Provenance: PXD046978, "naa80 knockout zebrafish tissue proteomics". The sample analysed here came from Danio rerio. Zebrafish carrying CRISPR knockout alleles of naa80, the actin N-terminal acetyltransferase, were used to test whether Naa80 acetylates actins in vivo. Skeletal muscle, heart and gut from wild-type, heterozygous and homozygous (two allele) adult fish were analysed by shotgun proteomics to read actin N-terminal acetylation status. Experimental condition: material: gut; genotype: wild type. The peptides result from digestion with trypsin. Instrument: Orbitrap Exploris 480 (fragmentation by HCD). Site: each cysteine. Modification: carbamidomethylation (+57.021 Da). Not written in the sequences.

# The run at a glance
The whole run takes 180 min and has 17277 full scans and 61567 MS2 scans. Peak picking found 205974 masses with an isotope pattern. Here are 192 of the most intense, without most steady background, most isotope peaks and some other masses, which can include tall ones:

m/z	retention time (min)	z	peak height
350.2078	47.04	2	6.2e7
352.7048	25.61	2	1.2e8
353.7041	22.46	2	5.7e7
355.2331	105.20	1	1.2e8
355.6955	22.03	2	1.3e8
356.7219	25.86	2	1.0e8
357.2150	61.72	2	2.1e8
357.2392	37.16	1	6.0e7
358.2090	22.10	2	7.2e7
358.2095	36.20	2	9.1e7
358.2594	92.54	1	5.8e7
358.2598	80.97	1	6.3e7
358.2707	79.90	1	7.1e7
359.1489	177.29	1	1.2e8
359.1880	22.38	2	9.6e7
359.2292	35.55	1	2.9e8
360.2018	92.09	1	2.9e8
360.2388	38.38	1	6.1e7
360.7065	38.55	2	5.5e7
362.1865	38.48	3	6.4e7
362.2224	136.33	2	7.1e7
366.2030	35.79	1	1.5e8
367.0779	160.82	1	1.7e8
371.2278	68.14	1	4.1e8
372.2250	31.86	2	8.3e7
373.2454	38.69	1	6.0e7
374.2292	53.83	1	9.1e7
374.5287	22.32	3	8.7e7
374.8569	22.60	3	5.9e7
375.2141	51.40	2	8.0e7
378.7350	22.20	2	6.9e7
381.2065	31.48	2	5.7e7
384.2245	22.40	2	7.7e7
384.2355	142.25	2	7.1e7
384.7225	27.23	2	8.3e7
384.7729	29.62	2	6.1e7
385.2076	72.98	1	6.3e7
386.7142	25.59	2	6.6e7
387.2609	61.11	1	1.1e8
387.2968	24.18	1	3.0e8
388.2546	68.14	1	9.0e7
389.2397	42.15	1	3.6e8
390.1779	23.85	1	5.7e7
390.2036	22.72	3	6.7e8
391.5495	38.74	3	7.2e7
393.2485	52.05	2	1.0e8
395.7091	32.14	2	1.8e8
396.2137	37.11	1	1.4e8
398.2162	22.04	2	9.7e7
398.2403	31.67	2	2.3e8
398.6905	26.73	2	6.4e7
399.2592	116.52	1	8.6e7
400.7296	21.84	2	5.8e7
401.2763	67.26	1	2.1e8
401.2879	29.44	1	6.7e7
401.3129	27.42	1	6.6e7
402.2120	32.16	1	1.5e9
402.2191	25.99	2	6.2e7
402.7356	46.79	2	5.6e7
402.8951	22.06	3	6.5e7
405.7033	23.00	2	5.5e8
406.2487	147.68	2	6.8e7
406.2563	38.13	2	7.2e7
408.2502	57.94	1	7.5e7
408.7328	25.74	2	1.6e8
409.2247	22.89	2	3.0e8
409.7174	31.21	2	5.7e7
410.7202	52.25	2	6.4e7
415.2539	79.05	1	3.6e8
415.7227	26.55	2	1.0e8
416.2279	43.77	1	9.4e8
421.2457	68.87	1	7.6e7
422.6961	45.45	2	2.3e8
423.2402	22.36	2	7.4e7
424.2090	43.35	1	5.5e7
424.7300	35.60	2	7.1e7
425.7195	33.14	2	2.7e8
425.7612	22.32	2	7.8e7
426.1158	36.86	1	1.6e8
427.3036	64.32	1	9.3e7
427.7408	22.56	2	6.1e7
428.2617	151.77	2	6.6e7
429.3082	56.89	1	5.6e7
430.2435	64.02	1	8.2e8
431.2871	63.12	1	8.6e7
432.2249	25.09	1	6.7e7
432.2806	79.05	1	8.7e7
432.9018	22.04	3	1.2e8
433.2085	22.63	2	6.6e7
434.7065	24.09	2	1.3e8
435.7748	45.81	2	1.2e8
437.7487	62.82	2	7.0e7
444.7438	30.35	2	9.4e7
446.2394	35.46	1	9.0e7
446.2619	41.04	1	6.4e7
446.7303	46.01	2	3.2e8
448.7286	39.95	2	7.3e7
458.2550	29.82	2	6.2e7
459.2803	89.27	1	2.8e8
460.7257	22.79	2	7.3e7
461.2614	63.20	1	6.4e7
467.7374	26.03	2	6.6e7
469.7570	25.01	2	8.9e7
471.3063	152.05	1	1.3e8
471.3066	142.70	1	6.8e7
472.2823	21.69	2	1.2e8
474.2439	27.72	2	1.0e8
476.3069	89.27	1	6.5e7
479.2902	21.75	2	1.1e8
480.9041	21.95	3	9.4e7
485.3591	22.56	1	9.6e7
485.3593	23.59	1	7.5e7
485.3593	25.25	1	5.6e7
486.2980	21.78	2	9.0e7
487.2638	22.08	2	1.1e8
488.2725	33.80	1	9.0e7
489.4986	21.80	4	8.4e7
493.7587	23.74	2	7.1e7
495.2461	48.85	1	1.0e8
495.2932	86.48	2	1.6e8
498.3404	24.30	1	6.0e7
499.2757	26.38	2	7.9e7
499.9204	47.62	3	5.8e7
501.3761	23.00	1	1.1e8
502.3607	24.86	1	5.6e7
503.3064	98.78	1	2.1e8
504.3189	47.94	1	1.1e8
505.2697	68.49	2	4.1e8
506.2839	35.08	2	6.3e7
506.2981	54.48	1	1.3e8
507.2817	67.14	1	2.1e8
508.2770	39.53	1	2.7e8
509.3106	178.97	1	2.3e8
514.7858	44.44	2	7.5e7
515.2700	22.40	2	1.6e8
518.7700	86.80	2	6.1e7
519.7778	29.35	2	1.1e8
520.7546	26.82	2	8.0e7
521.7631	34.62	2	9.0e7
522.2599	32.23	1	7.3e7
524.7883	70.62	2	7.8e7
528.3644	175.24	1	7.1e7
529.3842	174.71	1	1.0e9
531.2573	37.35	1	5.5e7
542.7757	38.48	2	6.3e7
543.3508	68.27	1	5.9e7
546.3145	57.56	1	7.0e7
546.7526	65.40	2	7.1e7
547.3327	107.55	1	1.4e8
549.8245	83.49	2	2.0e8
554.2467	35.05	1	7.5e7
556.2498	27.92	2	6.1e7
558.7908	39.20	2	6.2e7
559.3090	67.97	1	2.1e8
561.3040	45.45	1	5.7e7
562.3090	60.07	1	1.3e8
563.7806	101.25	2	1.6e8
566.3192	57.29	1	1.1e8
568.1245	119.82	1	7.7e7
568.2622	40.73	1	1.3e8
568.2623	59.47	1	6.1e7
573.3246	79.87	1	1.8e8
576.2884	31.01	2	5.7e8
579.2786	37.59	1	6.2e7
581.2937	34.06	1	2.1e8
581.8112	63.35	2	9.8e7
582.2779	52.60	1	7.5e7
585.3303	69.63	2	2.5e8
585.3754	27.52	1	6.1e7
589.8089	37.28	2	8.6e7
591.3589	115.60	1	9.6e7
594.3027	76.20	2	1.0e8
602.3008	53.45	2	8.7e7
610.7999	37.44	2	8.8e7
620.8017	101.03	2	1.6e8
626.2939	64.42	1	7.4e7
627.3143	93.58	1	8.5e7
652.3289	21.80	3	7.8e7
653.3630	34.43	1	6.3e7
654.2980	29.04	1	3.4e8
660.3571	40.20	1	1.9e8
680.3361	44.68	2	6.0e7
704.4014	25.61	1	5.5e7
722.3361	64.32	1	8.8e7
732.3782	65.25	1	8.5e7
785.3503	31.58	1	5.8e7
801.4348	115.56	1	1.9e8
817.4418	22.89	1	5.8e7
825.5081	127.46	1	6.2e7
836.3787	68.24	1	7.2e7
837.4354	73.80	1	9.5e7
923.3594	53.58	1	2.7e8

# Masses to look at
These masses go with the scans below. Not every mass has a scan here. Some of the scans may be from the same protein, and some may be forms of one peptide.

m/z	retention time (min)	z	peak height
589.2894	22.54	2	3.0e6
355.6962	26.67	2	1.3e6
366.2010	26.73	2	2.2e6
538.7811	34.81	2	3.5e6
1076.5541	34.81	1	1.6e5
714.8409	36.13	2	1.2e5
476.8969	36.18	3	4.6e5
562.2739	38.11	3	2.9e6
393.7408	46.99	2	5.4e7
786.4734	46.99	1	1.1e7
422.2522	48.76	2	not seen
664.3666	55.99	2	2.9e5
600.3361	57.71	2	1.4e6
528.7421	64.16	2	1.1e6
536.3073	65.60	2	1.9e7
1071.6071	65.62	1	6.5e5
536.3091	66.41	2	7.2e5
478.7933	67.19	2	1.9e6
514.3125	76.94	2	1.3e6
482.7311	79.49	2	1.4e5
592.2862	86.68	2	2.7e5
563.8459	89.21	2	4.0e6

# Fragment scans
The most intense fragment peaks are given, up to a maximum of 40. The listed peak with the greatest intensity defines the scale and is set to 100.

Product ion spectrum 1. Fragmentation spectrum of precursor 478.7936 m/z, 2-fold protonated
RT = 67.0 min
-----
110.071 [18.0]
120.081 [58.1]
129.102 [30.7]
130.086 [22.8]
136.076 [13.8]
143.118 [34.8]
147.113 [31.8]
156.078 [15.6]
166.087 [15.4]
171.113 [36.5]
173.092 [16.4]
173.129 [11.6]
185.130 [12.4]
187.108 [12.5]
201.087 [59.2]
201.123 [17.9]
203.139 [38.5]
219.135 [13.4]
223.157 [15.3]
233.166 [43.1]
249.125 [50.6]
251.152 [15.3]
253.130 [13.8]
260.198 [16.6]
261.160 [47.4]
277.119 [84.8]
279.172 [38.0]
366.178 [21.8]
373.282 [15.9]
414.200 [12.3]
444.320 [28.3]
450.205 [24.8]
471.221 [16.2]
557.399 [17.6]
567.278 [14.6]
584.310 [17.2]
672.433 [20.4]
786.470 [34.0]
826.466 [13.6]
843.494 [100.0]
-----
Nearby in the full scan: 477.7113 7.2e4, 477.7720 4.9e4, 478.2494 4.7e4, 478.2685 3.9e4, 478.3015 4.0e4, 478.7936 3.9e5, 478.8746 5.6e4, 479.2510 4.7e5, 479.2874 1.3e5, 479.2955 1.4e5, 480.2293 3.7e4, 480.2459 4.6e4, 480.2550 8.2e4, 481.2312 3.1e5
Proposed sequence: LGNDIALIK (99%)
Ion assignments: y1-H2O at 129.102, y1-NH3 at 130.086, a2 at 143.118, y1 at 147.113, b2 at 171.113, y2 at 260.198, y3 at 373.282, int. NDIA at 414.200, y4 at 444.320, y5 at 557.399, b6-NH3 at 567.278, b6 at 584.310, y6 at 672.433, y7 at 786.470, y8-NH3 at 826.466, y8 at 843.494

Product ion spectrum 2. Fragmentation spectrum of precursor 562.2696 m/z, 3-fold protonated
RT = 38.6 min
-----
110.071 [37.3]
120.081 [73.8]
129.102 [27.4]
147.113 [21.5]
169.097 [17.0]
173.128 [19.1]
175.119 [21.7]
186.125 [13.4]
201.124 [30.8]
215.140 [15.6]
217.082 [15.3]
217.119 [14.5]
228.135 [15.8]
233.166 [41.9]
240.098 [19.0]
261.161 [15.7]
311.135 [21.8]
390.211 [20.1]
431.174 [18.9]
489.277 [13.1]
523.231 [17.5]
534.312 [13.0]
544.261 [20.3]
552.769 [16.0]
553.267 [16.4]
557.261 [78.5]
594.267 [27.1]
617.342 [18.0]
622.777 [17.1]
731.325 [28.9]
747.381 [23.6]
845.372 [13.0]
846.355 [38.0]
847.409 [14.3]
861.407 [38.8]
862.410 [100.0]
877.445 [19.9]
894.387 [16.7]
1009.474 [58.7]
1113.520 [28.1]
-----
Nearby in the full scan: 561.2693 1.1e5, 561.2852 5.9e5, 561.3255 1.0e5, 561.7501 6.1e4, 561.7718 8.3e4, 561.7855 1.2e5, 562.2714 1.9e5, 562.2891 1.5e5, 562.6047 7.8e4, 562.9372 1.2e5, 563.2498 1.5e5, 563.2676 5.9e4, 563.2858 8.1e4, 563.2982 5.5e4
Proposed sequence: QQALMPAVDHATCSR (99%)
Ion assignments: imm(H) at 110.071, y1 at 175.119, b2-NH3 at 240.098, b3-NH3 at 311.135, y4 at 523.231, y10^2+ at 557.261, y5 at 594.267, y11^2+ at 622.777, y6 at 731.325, y7 at 846.355, y10 at 1113.520

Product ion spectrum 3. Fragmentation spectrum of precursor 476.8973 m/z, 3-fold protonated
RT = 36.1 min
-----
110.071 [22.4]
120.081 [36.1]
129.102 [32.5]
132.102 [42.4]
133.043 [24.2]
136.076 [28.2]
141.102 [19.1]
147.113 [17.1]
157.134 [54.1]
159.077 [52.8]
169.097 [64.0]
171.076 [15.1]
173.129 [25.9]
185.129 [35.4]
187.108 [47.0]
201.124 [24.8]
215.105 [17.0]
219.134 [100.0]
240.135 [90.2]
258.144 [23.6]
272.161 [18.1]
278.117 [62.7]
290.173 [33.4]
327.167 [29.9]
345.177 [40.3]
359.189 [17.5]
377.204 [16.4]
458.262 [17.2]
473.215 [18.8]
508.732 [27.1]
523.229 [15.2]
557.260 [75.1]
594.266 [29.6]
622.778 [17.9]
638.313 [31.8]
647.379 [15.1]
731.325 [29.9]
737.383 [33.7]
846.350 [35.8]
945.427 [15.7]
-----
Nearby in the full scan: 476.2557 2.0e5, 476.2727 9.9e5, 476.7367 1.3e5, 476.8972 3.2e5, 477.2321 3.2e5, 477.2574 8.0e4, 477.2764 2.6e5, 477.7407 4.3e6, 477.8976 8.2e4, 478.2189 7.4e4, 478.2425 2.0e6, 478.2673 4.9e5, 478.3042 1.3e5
Compared with scan 2, the neutral mass is about 256.12 Da lighter. The peaks in common include that scan's y4, y5, y6, y7, y10^2+ and y11^2+.
Proposed sequence: ALMPAVDHATCSR (99%)
Ion assignments: imm(H) at 110.071, imm(C(cam)) at 133.043, a2 at 157.134, b2 at 185.129, y8^2+ at 473.215, y9^2+ at 508.732, y4 at 523.229, y10^2+ at 557.260, y5 at 594.266, y11^2+ at 622.778, y6 at 731.325, y7 at 846.350, y8 at 945.427

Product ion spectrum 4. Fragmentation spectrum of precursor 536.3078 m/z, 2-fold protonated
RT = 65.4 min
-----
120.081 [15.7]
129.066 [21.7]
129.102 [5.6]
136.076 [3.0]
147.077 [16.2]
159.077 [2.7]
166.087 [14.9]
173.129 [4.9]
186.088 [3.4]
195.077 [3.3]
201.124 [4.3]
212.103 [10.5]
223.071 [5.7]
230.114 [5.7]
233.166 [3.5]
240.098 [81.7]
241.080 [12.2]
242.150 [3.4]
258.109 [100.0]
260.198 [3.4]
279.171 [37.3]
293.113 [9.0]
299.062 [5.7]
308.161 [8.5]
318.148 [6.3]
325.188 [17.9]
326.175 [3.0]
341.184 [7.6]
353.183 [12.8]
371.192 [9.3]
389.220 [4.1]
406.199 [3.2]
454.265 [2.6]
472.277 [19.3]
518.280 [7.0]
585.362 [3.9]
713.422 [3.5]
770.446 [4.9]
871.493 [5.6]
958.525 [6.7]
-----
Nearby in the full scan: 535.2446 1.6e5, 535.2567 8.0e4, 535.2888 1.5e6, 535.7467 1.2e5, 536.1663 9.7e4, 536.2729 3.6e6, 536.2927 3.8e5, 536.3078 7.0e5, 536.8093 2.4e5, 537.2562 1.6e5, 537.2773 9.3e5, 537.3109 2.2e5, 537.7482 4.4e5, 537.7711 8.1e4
Proposed sequence: LSTGGALPDKL (90%)
Ion assignments: a2 at 173.129, b2 at 201.124, y2 at 260.198, b4-H2O at 341.184, y4-H2O at 454.265, y4 at 472.277, y5 at 585.362, y7 at 713.422, y8 at 770.446, y9 at 871.493, y10 at 958.525

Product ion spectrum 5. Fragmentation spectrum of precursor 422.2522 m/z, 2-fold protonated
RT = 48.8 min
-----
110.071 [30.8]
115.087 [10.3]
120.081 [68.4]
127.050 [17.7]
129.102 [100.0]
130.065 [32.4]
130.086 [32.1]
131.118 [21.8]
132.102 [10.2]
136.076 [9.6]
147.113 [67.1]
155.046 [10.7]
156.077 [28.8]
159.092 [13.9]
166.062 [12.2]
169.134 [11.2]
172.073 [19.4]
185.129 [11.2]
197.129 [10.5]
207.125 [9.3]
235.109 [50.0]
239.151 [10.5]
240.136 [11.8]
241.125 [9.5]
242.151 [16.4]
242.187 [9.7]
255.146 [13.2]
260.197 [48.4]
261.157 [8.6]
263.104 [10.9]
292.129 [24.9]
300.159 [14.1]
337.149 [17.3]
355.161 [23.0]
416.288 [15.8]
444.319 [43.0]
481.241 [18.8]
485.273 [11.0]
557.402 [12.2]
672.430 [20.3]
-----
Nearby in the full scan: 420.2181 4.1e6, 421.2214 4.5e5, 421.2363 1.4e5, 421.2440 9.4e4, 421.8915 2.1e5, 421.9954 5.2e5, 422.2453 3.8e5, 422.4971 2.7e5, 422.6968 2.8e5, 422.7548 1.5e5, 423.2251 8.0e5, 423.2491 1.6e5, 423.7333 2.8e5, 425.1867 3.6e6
Relative to scan 1, the neutral mass is about 113.08 Da lighter. The peaks in common include scan 1's y1, y2, y4, y5 and y6.
Proposed sequence: GNDIALIK (99%)
Ion assignments: y1-H2O at 129.102, y1-NH3 at 130.086, y1 at 147.113, b2-NH3 at 155.046, b2 at 172.073, y2-H2O at 242.187, y2 at 260.197, int. DIA at 300.159, y4 at 444.319, y5 at 557.402, y6 at 672.430

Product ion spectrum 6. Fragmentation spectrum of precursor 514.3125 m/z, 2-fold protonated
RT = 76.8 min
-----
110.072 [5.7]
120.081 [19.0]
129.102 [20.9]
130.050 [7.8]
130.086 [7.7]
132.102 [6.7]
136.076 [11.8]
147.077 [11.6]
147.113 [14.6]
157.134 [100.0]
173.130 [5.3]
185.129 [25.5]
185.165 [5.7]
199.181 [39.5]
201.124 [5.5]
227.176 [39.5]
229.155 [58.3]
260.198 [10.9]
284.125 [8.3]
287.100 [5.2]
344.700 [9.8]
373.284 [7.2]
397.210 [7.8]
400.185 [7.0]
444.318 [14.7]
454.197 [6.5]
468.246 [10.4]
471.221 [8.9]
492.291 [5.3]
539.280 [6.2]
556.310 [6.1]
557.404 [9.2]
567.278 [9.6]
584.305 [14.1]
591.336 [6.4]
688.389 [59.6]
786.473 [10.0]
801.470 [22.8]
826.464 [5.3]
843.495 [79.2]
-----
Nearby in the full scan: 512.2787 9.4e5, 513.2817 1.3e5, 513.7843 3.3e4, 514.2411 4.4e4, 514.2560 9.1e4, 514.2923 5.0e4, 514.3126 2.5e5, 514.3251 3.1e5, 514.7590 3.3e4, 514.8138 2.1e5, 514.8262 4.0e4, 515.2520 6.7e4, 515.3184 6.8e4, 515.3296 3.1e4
Relative to scan 1, this peptide measures about 71.04 Da heavier. The peaks in common include scan 1's y1, y2, y3, y4, y5, y7 and y8.
Proposed sequence: ALGNDIALIK (99%)
Ion assignments: y1-H2O at 129.102, y1-NH3 at 130.086, y1 at 147.113, a2 at 157.134, b2 at 185.129, int. LI-CO at 199.181, int. LI at 227.176, y2 at 260.198, int. GND at 287.100, y3 at 373.284, int. LGND at 400.185, y4 at 444.318, b5-NH3 at 454.197, b5 at 471.221, a6 at 556.310, y5 at 557.404, b6-NH3 at 567.278, b6 at 584.305, y7 at 786.473, y8-NH3 at 826.464, y8 at 843.495

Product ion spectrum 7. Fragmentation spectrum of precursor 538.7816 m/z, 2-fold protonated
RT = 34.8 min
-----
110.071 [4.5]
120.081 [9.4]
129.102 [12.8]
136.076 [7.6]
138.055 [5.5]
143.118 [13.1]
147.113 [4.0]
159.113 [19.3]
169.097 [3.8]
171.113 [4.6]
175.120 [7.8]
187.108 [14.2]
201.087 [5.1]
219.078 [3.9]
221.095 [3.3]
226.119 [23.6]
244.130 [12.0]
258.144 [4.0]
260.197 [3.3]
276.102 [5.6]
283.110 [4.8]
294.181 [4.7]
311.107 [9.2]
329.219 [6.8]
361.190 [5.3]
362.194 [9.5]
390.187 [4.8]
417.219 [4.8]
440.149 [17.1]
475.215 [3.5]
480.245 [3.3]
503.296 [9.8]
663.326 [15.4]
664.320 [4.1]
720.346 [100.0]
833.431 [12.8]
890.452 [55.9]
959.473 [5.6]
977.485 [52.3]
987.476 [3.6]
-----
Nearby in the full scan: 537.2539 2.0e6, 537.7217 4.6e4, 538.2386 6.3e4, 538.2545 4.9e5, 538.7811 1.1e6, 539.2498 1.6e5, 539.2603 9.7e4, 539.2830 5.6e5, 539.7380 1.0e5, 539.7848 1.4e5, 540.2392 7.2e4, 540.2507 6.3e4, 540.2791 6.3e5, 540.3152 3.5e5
Proposed sequence: VSGLGCNTIR (99%)
Ion assignments: int. GL-CO at 143.118, a2 at 159.113, b2-H2O at 169.097, int. GL at 171.113, y1 at 175.120, b2 at 187.108, b3-H2O at 226.119, b3 at 244.130, int. SGL at 258.144, y7^2+ at 417.219, y9-H2O^2+ at 480.245, y4 at 503.296, y5 at 663.326, y6 at 720.346, y7 at 833.431, y8 at 890.452, y9-H2O at 959.473, y9 at 977.485

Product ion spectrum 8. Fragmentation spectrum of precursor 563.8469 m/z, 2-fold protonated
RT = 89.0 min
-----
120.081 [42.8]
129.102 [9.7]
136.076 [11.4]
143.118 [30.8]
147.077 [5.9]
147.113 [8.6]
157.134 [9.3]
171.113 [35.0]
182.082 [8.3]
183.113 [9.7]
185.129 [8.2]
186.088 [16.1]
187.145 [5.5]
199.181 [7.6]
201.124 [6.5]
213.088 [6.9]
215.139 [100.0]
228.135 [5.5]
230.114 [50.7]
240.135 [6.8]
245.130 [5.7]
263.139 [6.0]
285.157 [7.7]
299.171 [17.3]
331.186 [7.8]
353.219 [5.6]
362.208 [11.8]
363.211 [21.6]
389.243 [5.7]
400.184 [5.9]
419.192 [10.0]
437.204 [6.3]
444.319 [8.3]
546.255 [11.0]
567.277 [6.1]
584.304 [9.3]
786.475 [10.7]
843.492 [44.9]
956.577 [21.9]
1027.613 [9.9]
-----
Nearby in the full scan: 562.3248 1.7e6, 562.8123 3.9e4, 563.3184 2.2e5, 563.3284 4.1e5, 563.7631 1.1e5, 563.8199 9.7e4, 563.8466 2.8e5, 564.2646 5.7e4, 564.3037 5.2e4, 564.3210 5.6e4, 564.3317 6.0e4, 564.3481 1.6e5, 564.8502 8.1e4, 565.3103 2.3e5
Against scan 6, this peptide measures about 99.07 Da heavier. The peaks in common include scan 6's y1, y4, y7 and y8.
Proposed sequence: VALGNDIALIK (99%)
Ion assignments: y1-H2O at 129.102, a2 at 143.118, y1 at 147.113, b2 at 171.113, int. LGN at 285.157, int. LGND at 400.184, y4 at 444.319, y7 at 786.475, y8 at 843.492, y9 at 956.577, y10 at 1027.613

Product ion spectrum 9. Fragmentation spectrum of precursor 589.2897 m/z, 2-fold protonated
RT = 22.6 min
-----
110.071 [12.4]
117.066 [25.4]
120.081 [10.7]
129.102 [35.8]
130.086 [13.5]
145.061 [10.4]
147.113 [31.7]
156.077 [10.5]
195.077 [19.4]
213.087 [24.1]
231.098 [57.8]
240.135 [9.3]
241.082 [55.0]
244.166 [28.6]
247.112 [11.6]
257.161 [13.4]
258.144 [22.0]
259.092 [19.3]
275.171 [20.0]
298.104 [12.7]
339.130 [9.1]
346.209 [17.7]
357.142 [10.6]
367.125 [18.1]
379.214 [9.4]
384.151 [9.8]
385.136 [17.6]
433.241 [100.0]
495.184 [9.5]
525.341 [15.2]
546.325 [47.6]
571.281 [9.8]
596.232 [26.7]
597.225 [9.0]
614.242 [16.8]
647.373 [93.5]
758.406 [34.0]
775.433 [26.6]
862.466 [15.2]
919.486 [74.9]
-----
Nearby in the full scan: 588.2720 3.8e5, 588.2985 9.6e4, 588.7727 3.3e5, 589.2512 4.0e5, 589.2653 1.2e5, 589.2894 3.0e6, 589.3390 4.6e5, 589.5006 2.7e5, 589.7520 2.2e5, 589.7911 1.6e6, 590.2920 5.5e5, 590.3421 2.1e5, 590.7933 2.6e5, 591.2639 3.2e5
Proposed sequence: EEGSQTISAQK (99%)
Ion assignments: int. GS-CO at 117.066, y1-H2O at 129.102, y1-NH3 at 130.086, int. GS at 145.061, y1 at 147.113, a2 at 231.098, b2-H2O at 241.082, y2-H2O at 257.161, y2-NH3 at 258.144, b2 at 259.092, y2 at 275.171, b3-H2O at 298.104, y3 at 346.209, y7-H2O^2+ at 379.214, b4-H2O at 385.136, y4 at 433.241, y5 at 546.325, b6-H2O at 614.242, y6 at 647.373, y7-NH3 at 758.406, y7 at 775.433, y8 at 862.466, y9 at 919.486

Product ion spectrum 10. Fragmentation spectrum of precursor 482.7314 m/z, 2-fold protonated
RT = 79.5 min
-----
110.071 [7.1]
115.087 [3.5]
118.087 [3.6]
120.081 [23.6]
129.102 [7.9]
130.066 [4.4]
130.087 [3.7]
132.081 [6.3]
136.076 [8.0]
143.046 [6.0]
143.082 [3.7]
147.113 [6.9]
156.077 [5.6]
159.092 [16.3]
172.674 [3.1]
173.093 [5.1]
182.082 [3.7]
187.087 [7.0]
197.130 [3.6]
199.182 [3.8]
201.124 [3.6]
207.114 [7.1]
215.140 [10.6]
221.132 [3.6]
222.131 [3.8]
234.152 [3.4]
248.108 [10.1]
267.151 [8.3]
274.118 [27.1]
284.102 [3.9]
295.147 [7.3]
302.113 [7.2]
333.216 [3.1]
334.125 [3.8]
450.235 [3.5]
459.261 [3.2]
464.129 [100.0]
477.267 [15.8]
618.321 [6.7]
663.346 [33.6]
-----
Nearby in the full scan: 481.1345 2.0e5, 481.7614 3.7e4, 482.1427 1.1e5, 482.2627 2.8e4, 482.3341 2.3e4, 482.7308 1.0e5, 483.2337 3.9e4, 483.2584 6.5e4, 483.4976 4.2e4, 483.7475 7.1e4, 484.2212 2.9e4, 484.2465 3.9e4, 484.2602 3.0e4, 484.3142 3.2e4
Proposed sequence: DWWGSSVK (95%)
Ion assignments: y1-H2O at 129.102, y1-NH3 at 130.087, y1 at 147.113, imm(W) at 159.092, a2 at 274.118, b2-H2O at 284.102, b2 at 302.113, y3 at 333.216, y5-H2O at 459.261, y5 at 477.267, y6 at 663.346

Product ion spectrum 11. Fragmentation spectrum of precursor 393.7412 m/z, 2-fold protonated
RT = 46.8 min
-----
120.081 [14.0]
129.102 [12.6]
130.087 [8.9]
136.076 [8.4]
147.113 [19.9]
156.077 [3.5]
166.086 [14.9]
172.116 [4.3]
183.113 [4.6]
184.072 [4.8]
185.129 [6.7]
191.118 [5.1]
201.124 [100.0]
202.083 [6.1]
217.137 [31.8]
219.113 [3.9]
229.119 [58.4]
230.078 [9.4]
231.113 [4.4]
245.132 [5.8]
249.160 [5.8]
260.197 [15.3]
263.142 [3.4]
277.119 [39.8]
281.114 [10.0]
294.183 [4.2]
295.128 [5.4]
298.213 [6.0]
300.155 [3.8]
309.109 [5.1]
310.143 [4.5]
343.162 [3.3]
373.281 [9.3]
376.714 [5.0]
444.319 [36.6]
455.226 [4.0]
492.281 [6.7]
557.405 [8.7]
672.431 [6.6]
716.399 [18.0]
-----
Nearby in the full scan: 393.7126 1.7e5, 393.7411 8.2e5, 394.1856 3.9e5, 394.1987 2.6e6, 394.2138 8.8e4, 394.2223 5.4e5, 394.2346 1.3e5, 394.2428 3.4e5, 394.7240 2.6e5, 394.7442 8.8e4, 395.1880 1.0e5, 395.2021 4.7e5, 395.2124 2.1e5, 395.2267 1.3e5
Compared with scan 5, this peptide measures about 57.02 Da lighter. Recurring here: that scan's y1, y2, y4, y5 and y6.
Proposed sequence: NDIALIK (99%)
Ion assignments: y1-H2O at 129.102, y1-NH3 at 130.087, y1 at 147.113, a2 at 202.083, b2 at 230.078, y2 at 260.197, int. IAL at 298.213, int. DIA at 300.155, b3 at 343.162, y3 at 373.281, y4 at 444.319, y5 at 557.405, y6 at 672.431

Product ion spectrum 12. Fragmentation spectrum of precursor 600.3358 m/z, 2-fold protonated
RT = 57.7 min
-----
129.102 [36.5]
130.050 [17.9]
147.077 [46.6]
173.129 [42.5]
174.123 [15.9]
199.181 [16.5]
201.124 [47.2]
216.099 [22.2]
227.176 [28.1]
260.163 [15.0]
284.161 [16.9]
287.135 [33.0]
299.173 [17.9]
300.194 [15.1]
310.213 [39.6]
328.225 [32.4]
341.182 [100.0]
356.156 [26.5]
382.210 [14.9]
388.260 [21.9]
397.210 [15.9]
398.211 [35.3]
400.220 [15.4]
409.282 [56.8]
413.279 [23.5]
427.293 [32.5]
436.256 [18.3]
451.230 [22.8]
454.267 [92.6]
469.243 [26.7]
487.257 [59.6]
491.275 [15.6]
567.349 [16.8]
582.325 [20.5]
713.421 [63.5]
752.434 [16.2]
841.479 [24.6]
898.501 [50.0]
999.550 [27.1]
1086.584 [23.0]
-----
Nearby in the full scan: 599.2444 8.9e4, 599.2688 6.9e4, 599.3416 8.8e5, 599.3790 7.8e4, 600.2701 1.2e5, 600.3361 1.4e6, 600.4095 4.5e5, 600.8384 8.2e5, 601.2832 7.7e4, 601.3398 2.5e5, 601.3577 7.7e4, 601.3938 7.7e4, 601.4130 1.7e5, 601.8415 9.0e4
Compared with scan 4, this peptide measures about 128.06 Da heavier. Shared peaks include that scan's b2. Shifted by that mass: scan 4's y2 to 388.260 (y3 here), y5 to 713.421 (y6 here), y7 to 841.479 (y8 here), y8 to 898.501 (y9 here), y9 to 999.550 (y10 here).
Proposed sequence: LSTGGALPDKLQ (99%)
Ion assignments: y1-NH3 at 130.050, y1 at 147.077, a2 at 173.129, b2 at 201.124, int. TGG at 216.099, y2 at 260.163, b3-H2O at 284.161, int. TGGA at 287.135, int. GGAL at 299.173, b4-H2O at 341.182, y3 at 388.260, int. ALPD at 397.210, int. LPDK at 454.267, b6-H2O at 469.243, b6 at 487.257, y10-H2O^2+ at 491.275, b7-H2O at 582.325, y6 at 713.421, y8 at 841.479, y9 at 898.501, y10 at 999.550, y11 at 1086.584

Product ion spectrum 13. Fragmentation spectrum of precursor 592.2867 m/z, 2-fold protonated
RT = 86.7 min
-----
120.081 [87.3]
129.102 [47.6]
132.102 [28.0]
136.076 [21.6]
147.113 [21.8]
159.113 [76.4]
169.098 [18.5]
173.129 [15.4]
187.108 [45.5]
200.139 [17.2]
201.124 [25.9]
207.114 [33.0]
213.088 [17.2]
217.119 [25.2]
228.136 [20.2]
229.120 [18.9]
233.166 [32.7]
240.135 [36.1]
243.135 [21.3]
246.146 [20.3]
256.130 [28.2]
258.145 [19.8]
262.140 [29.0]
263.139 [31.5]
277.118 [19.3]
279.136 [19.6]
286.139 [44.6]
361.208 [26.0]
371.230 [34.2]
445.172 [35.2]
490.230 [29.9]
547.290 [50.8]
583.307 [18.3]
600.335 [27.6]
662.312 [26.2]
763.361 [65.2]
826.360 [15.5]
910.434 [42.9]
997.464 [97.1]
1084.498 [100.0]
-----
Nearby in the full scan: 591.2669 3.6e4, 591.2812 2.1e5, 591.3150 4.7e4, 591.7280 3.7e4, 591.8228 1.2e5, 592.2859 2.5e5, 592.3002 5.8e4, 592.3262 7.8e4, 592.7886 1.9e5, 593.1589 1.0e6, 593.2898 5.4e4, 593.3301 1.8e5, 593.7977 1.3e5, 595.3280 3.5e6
Proposed sequence: VSSFTDWVDK (99%)
Ion assignments: imm(F) at 120.081, y1-H2O at 129.102, y1 at 147.113, a2 at 159.113, b2-H2O at 169.098, b2 at 187.108, a3 at 246.146, b3-H2O at 256.130, y2 at 262.140, y3 at 361.208, y8-H2O^2+ at 490.230, y4 at 547.290, y5 at 662.312, y6 at 763.361, y7 at 910.434, y8 at 997.464, y9 at 1084.498

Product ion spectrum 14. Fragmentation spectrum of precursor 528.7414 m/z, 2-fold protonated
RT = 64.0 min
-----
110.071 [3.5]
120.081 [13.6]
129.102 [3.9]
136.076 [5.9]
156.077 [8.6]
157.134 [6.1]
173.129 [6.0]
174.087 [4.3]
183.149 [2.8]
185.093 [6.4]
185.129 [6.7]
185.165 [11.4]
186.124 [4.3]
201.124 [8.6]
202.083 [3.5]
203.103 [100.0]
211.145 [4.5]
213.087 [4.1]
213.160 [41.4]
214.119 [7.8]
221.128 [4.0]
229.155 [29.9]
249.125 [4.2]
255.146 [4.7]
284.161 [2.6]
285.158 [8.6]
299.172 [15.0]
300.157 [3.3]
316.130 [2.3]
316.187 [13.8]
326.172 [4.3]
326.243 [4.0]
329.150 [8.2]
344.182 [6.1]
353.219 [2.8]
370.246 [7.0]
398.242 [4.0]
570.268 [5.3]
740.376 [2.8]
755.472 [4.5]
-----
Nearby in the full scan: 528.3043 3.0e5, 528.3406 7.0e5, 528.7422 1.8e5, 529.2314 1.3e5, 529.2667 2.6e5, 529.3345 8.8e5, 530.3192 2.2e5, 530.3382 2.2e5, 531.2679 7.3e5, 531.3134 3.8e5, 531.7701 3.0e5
Proposed sequence: NSDGIWEVH (85%)
Ion assignments: imm(H) at 110.071, y1 at 156.077, a2 at 174.087, b2 at 202.083, y2 at 255.146, y4 at 570.268, y6 at 740.376

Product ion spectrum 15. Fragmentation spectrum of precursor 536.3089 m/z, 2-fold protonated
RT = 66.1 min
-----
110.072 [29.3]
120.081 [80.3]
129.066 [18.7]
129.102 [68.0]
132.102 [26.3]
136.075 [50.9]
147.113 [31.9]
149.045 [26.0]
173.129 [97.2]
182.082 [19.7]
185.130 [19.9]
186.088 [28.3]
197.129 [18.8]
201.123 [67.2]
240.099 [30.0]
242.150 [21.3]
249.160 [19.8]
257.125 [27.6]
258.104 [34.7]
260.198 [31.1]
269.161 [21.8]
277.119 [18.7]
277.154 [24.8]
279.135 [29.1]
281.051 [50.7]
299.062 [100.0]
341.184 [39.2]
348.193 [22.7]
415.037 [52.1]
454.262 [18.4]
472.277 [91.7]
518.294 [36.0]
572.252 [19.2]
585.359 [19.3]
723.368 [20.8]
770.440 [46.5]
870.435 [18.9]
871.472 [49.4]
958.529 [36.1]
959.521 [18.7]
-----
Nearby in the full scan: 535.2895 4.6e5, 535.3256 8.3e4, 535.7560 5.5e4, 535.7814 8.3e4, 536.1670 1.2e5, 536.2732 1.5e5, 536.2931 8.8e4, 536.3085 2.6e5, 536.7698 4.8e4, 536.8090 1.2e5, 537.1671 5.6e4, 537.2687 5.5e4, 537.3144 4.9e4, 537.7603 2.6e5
Same precursor as scan 4. Shared peaks include that scan's b2, y2, y4, y5, y8 and y10.
Proposed sequence: LSTGGALPDKL (99%)
Ion assignments: y1 at 132.102, a2 at 173.129, int. GGA at 186.088, b2 at 201.123, int. GAL at 242.150, y2 at 260.198, b4-H2O at 341.184, y4-H2O at 454.262, y4 at 472.277, y5 at 585.359, y8 at 770.440, y10 at 958.529

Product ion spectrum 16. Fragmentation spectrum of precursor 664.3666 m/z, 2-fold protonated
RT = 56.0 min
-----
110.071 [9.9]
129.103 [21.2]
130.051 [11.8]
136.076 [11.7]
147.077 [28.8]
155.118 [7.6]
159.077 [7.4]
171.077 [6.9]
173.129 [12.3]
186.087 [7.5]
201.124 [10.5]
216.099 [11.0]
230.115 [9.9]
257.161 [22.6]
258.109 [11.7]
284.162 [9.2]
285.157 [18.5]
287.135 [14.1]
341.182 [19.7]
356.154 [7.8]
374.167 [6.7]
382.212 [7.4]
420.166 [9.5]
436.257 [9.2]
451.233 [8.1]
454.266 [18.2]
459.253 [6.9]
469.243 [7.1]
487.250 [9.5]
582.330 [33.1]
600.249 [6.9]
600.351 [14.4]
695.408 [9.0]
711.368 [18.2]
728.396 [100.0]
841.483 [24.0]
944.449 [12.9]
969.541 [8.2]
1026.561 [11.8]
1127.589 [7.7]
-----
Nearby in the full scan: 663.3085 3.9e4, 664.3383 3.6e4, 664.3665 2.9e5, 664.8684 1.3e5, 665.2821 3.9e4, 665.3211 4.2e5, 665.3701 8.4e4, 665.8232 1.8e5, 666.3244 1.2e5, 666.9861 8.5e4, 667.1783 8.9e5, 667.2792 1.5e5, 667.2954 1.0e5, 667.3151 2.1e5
Compared with scan 12, this peptide measures about 128.06 Da heavier. The peaks in common include scan 12's b2, b6 and y1. Moved by the same mass: scan 12's y6 to 841.483 (y7 here), y8 to 969.541 (y9 here), y9 to 1026.561 (y10 here).
Proposed sequence: LSTGGALPDKLQQ (99%)
Ion assignments: y1-NH3 at 130.051, y1 at 147.077, int. TG at 159.077, a2 at 173.129, int. GGA at 186.087, b2 at 201.124, int. TGG at 216.099, y2-NH3 at 258.109, b3-H2O at 284.162, int. TGGA at 287.135, b4-H2O at 341.182, int. LPDK at 454.266, b6-H2O at 469.243, b6 at 487.250, b7-H2O at 582.330, y6-NH3 at 711.368, y6 at 728.396, y7 at 841.483, y9 at 969.541, y10 at 1026.561

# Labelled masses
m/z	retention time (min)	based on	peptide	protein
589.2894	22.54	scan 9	EEGSQTISAQK	ela3l
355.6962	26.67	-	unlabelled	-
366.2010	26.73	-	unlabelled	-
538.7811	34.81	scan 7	VSGLGCNTIR	ela3l
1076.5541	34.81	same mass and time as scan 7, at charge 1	VSGLGCNTIR	ela3l
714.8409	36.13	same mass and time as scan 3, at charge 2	ALMPAVDHATCSR	ela3l
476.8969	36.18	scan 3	ALMPAVDHATCSR	ela3l
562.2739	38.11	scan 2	QQALMPAVDHATCSR	ela3l
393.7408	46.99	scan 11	NDIALIK	ela3l
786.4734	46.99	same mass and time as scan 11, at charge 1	NDIALIK	ela3l
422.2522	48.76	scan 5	GNDIALIK	ela3l
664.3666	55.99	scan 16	LSTGGALPDKLQQ	ela3l
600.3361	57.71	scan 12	LSTGGALPDKLQ	ela3l
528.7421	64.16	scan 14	NSDGIWEVH	ela3l
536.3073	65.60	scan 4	LSTGGALPDKL	ela3l
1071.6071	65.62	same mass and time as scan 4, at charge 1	LSTGGALPDKL	ela3l
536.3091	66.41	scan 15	LSTGGALPDKL	ela3l
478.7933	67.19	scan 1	LGNDIALIK	ela3l
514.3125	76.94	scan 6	ALGNDIALIK	ela3l
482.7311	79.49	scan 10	DWWGSSVK	ela3l
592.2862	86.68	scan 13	VSSFTDWVDK	ela3l
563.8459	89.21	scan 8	VALGNDIALIK	ela3l

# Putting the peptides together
- Scans 1, 2, 3, 4, 5, 6, 7, 8, 9, 10, 11, 12, 13, 14, 15 and 16: 15 peptides of Elastase 3 like isoform X1 (ela3l, A0A8M9QDY3). These scans cover residues 94-104, 116-126, 163-188, 190-197, 224-232, 238-247 and 255-264 of its 270 residues.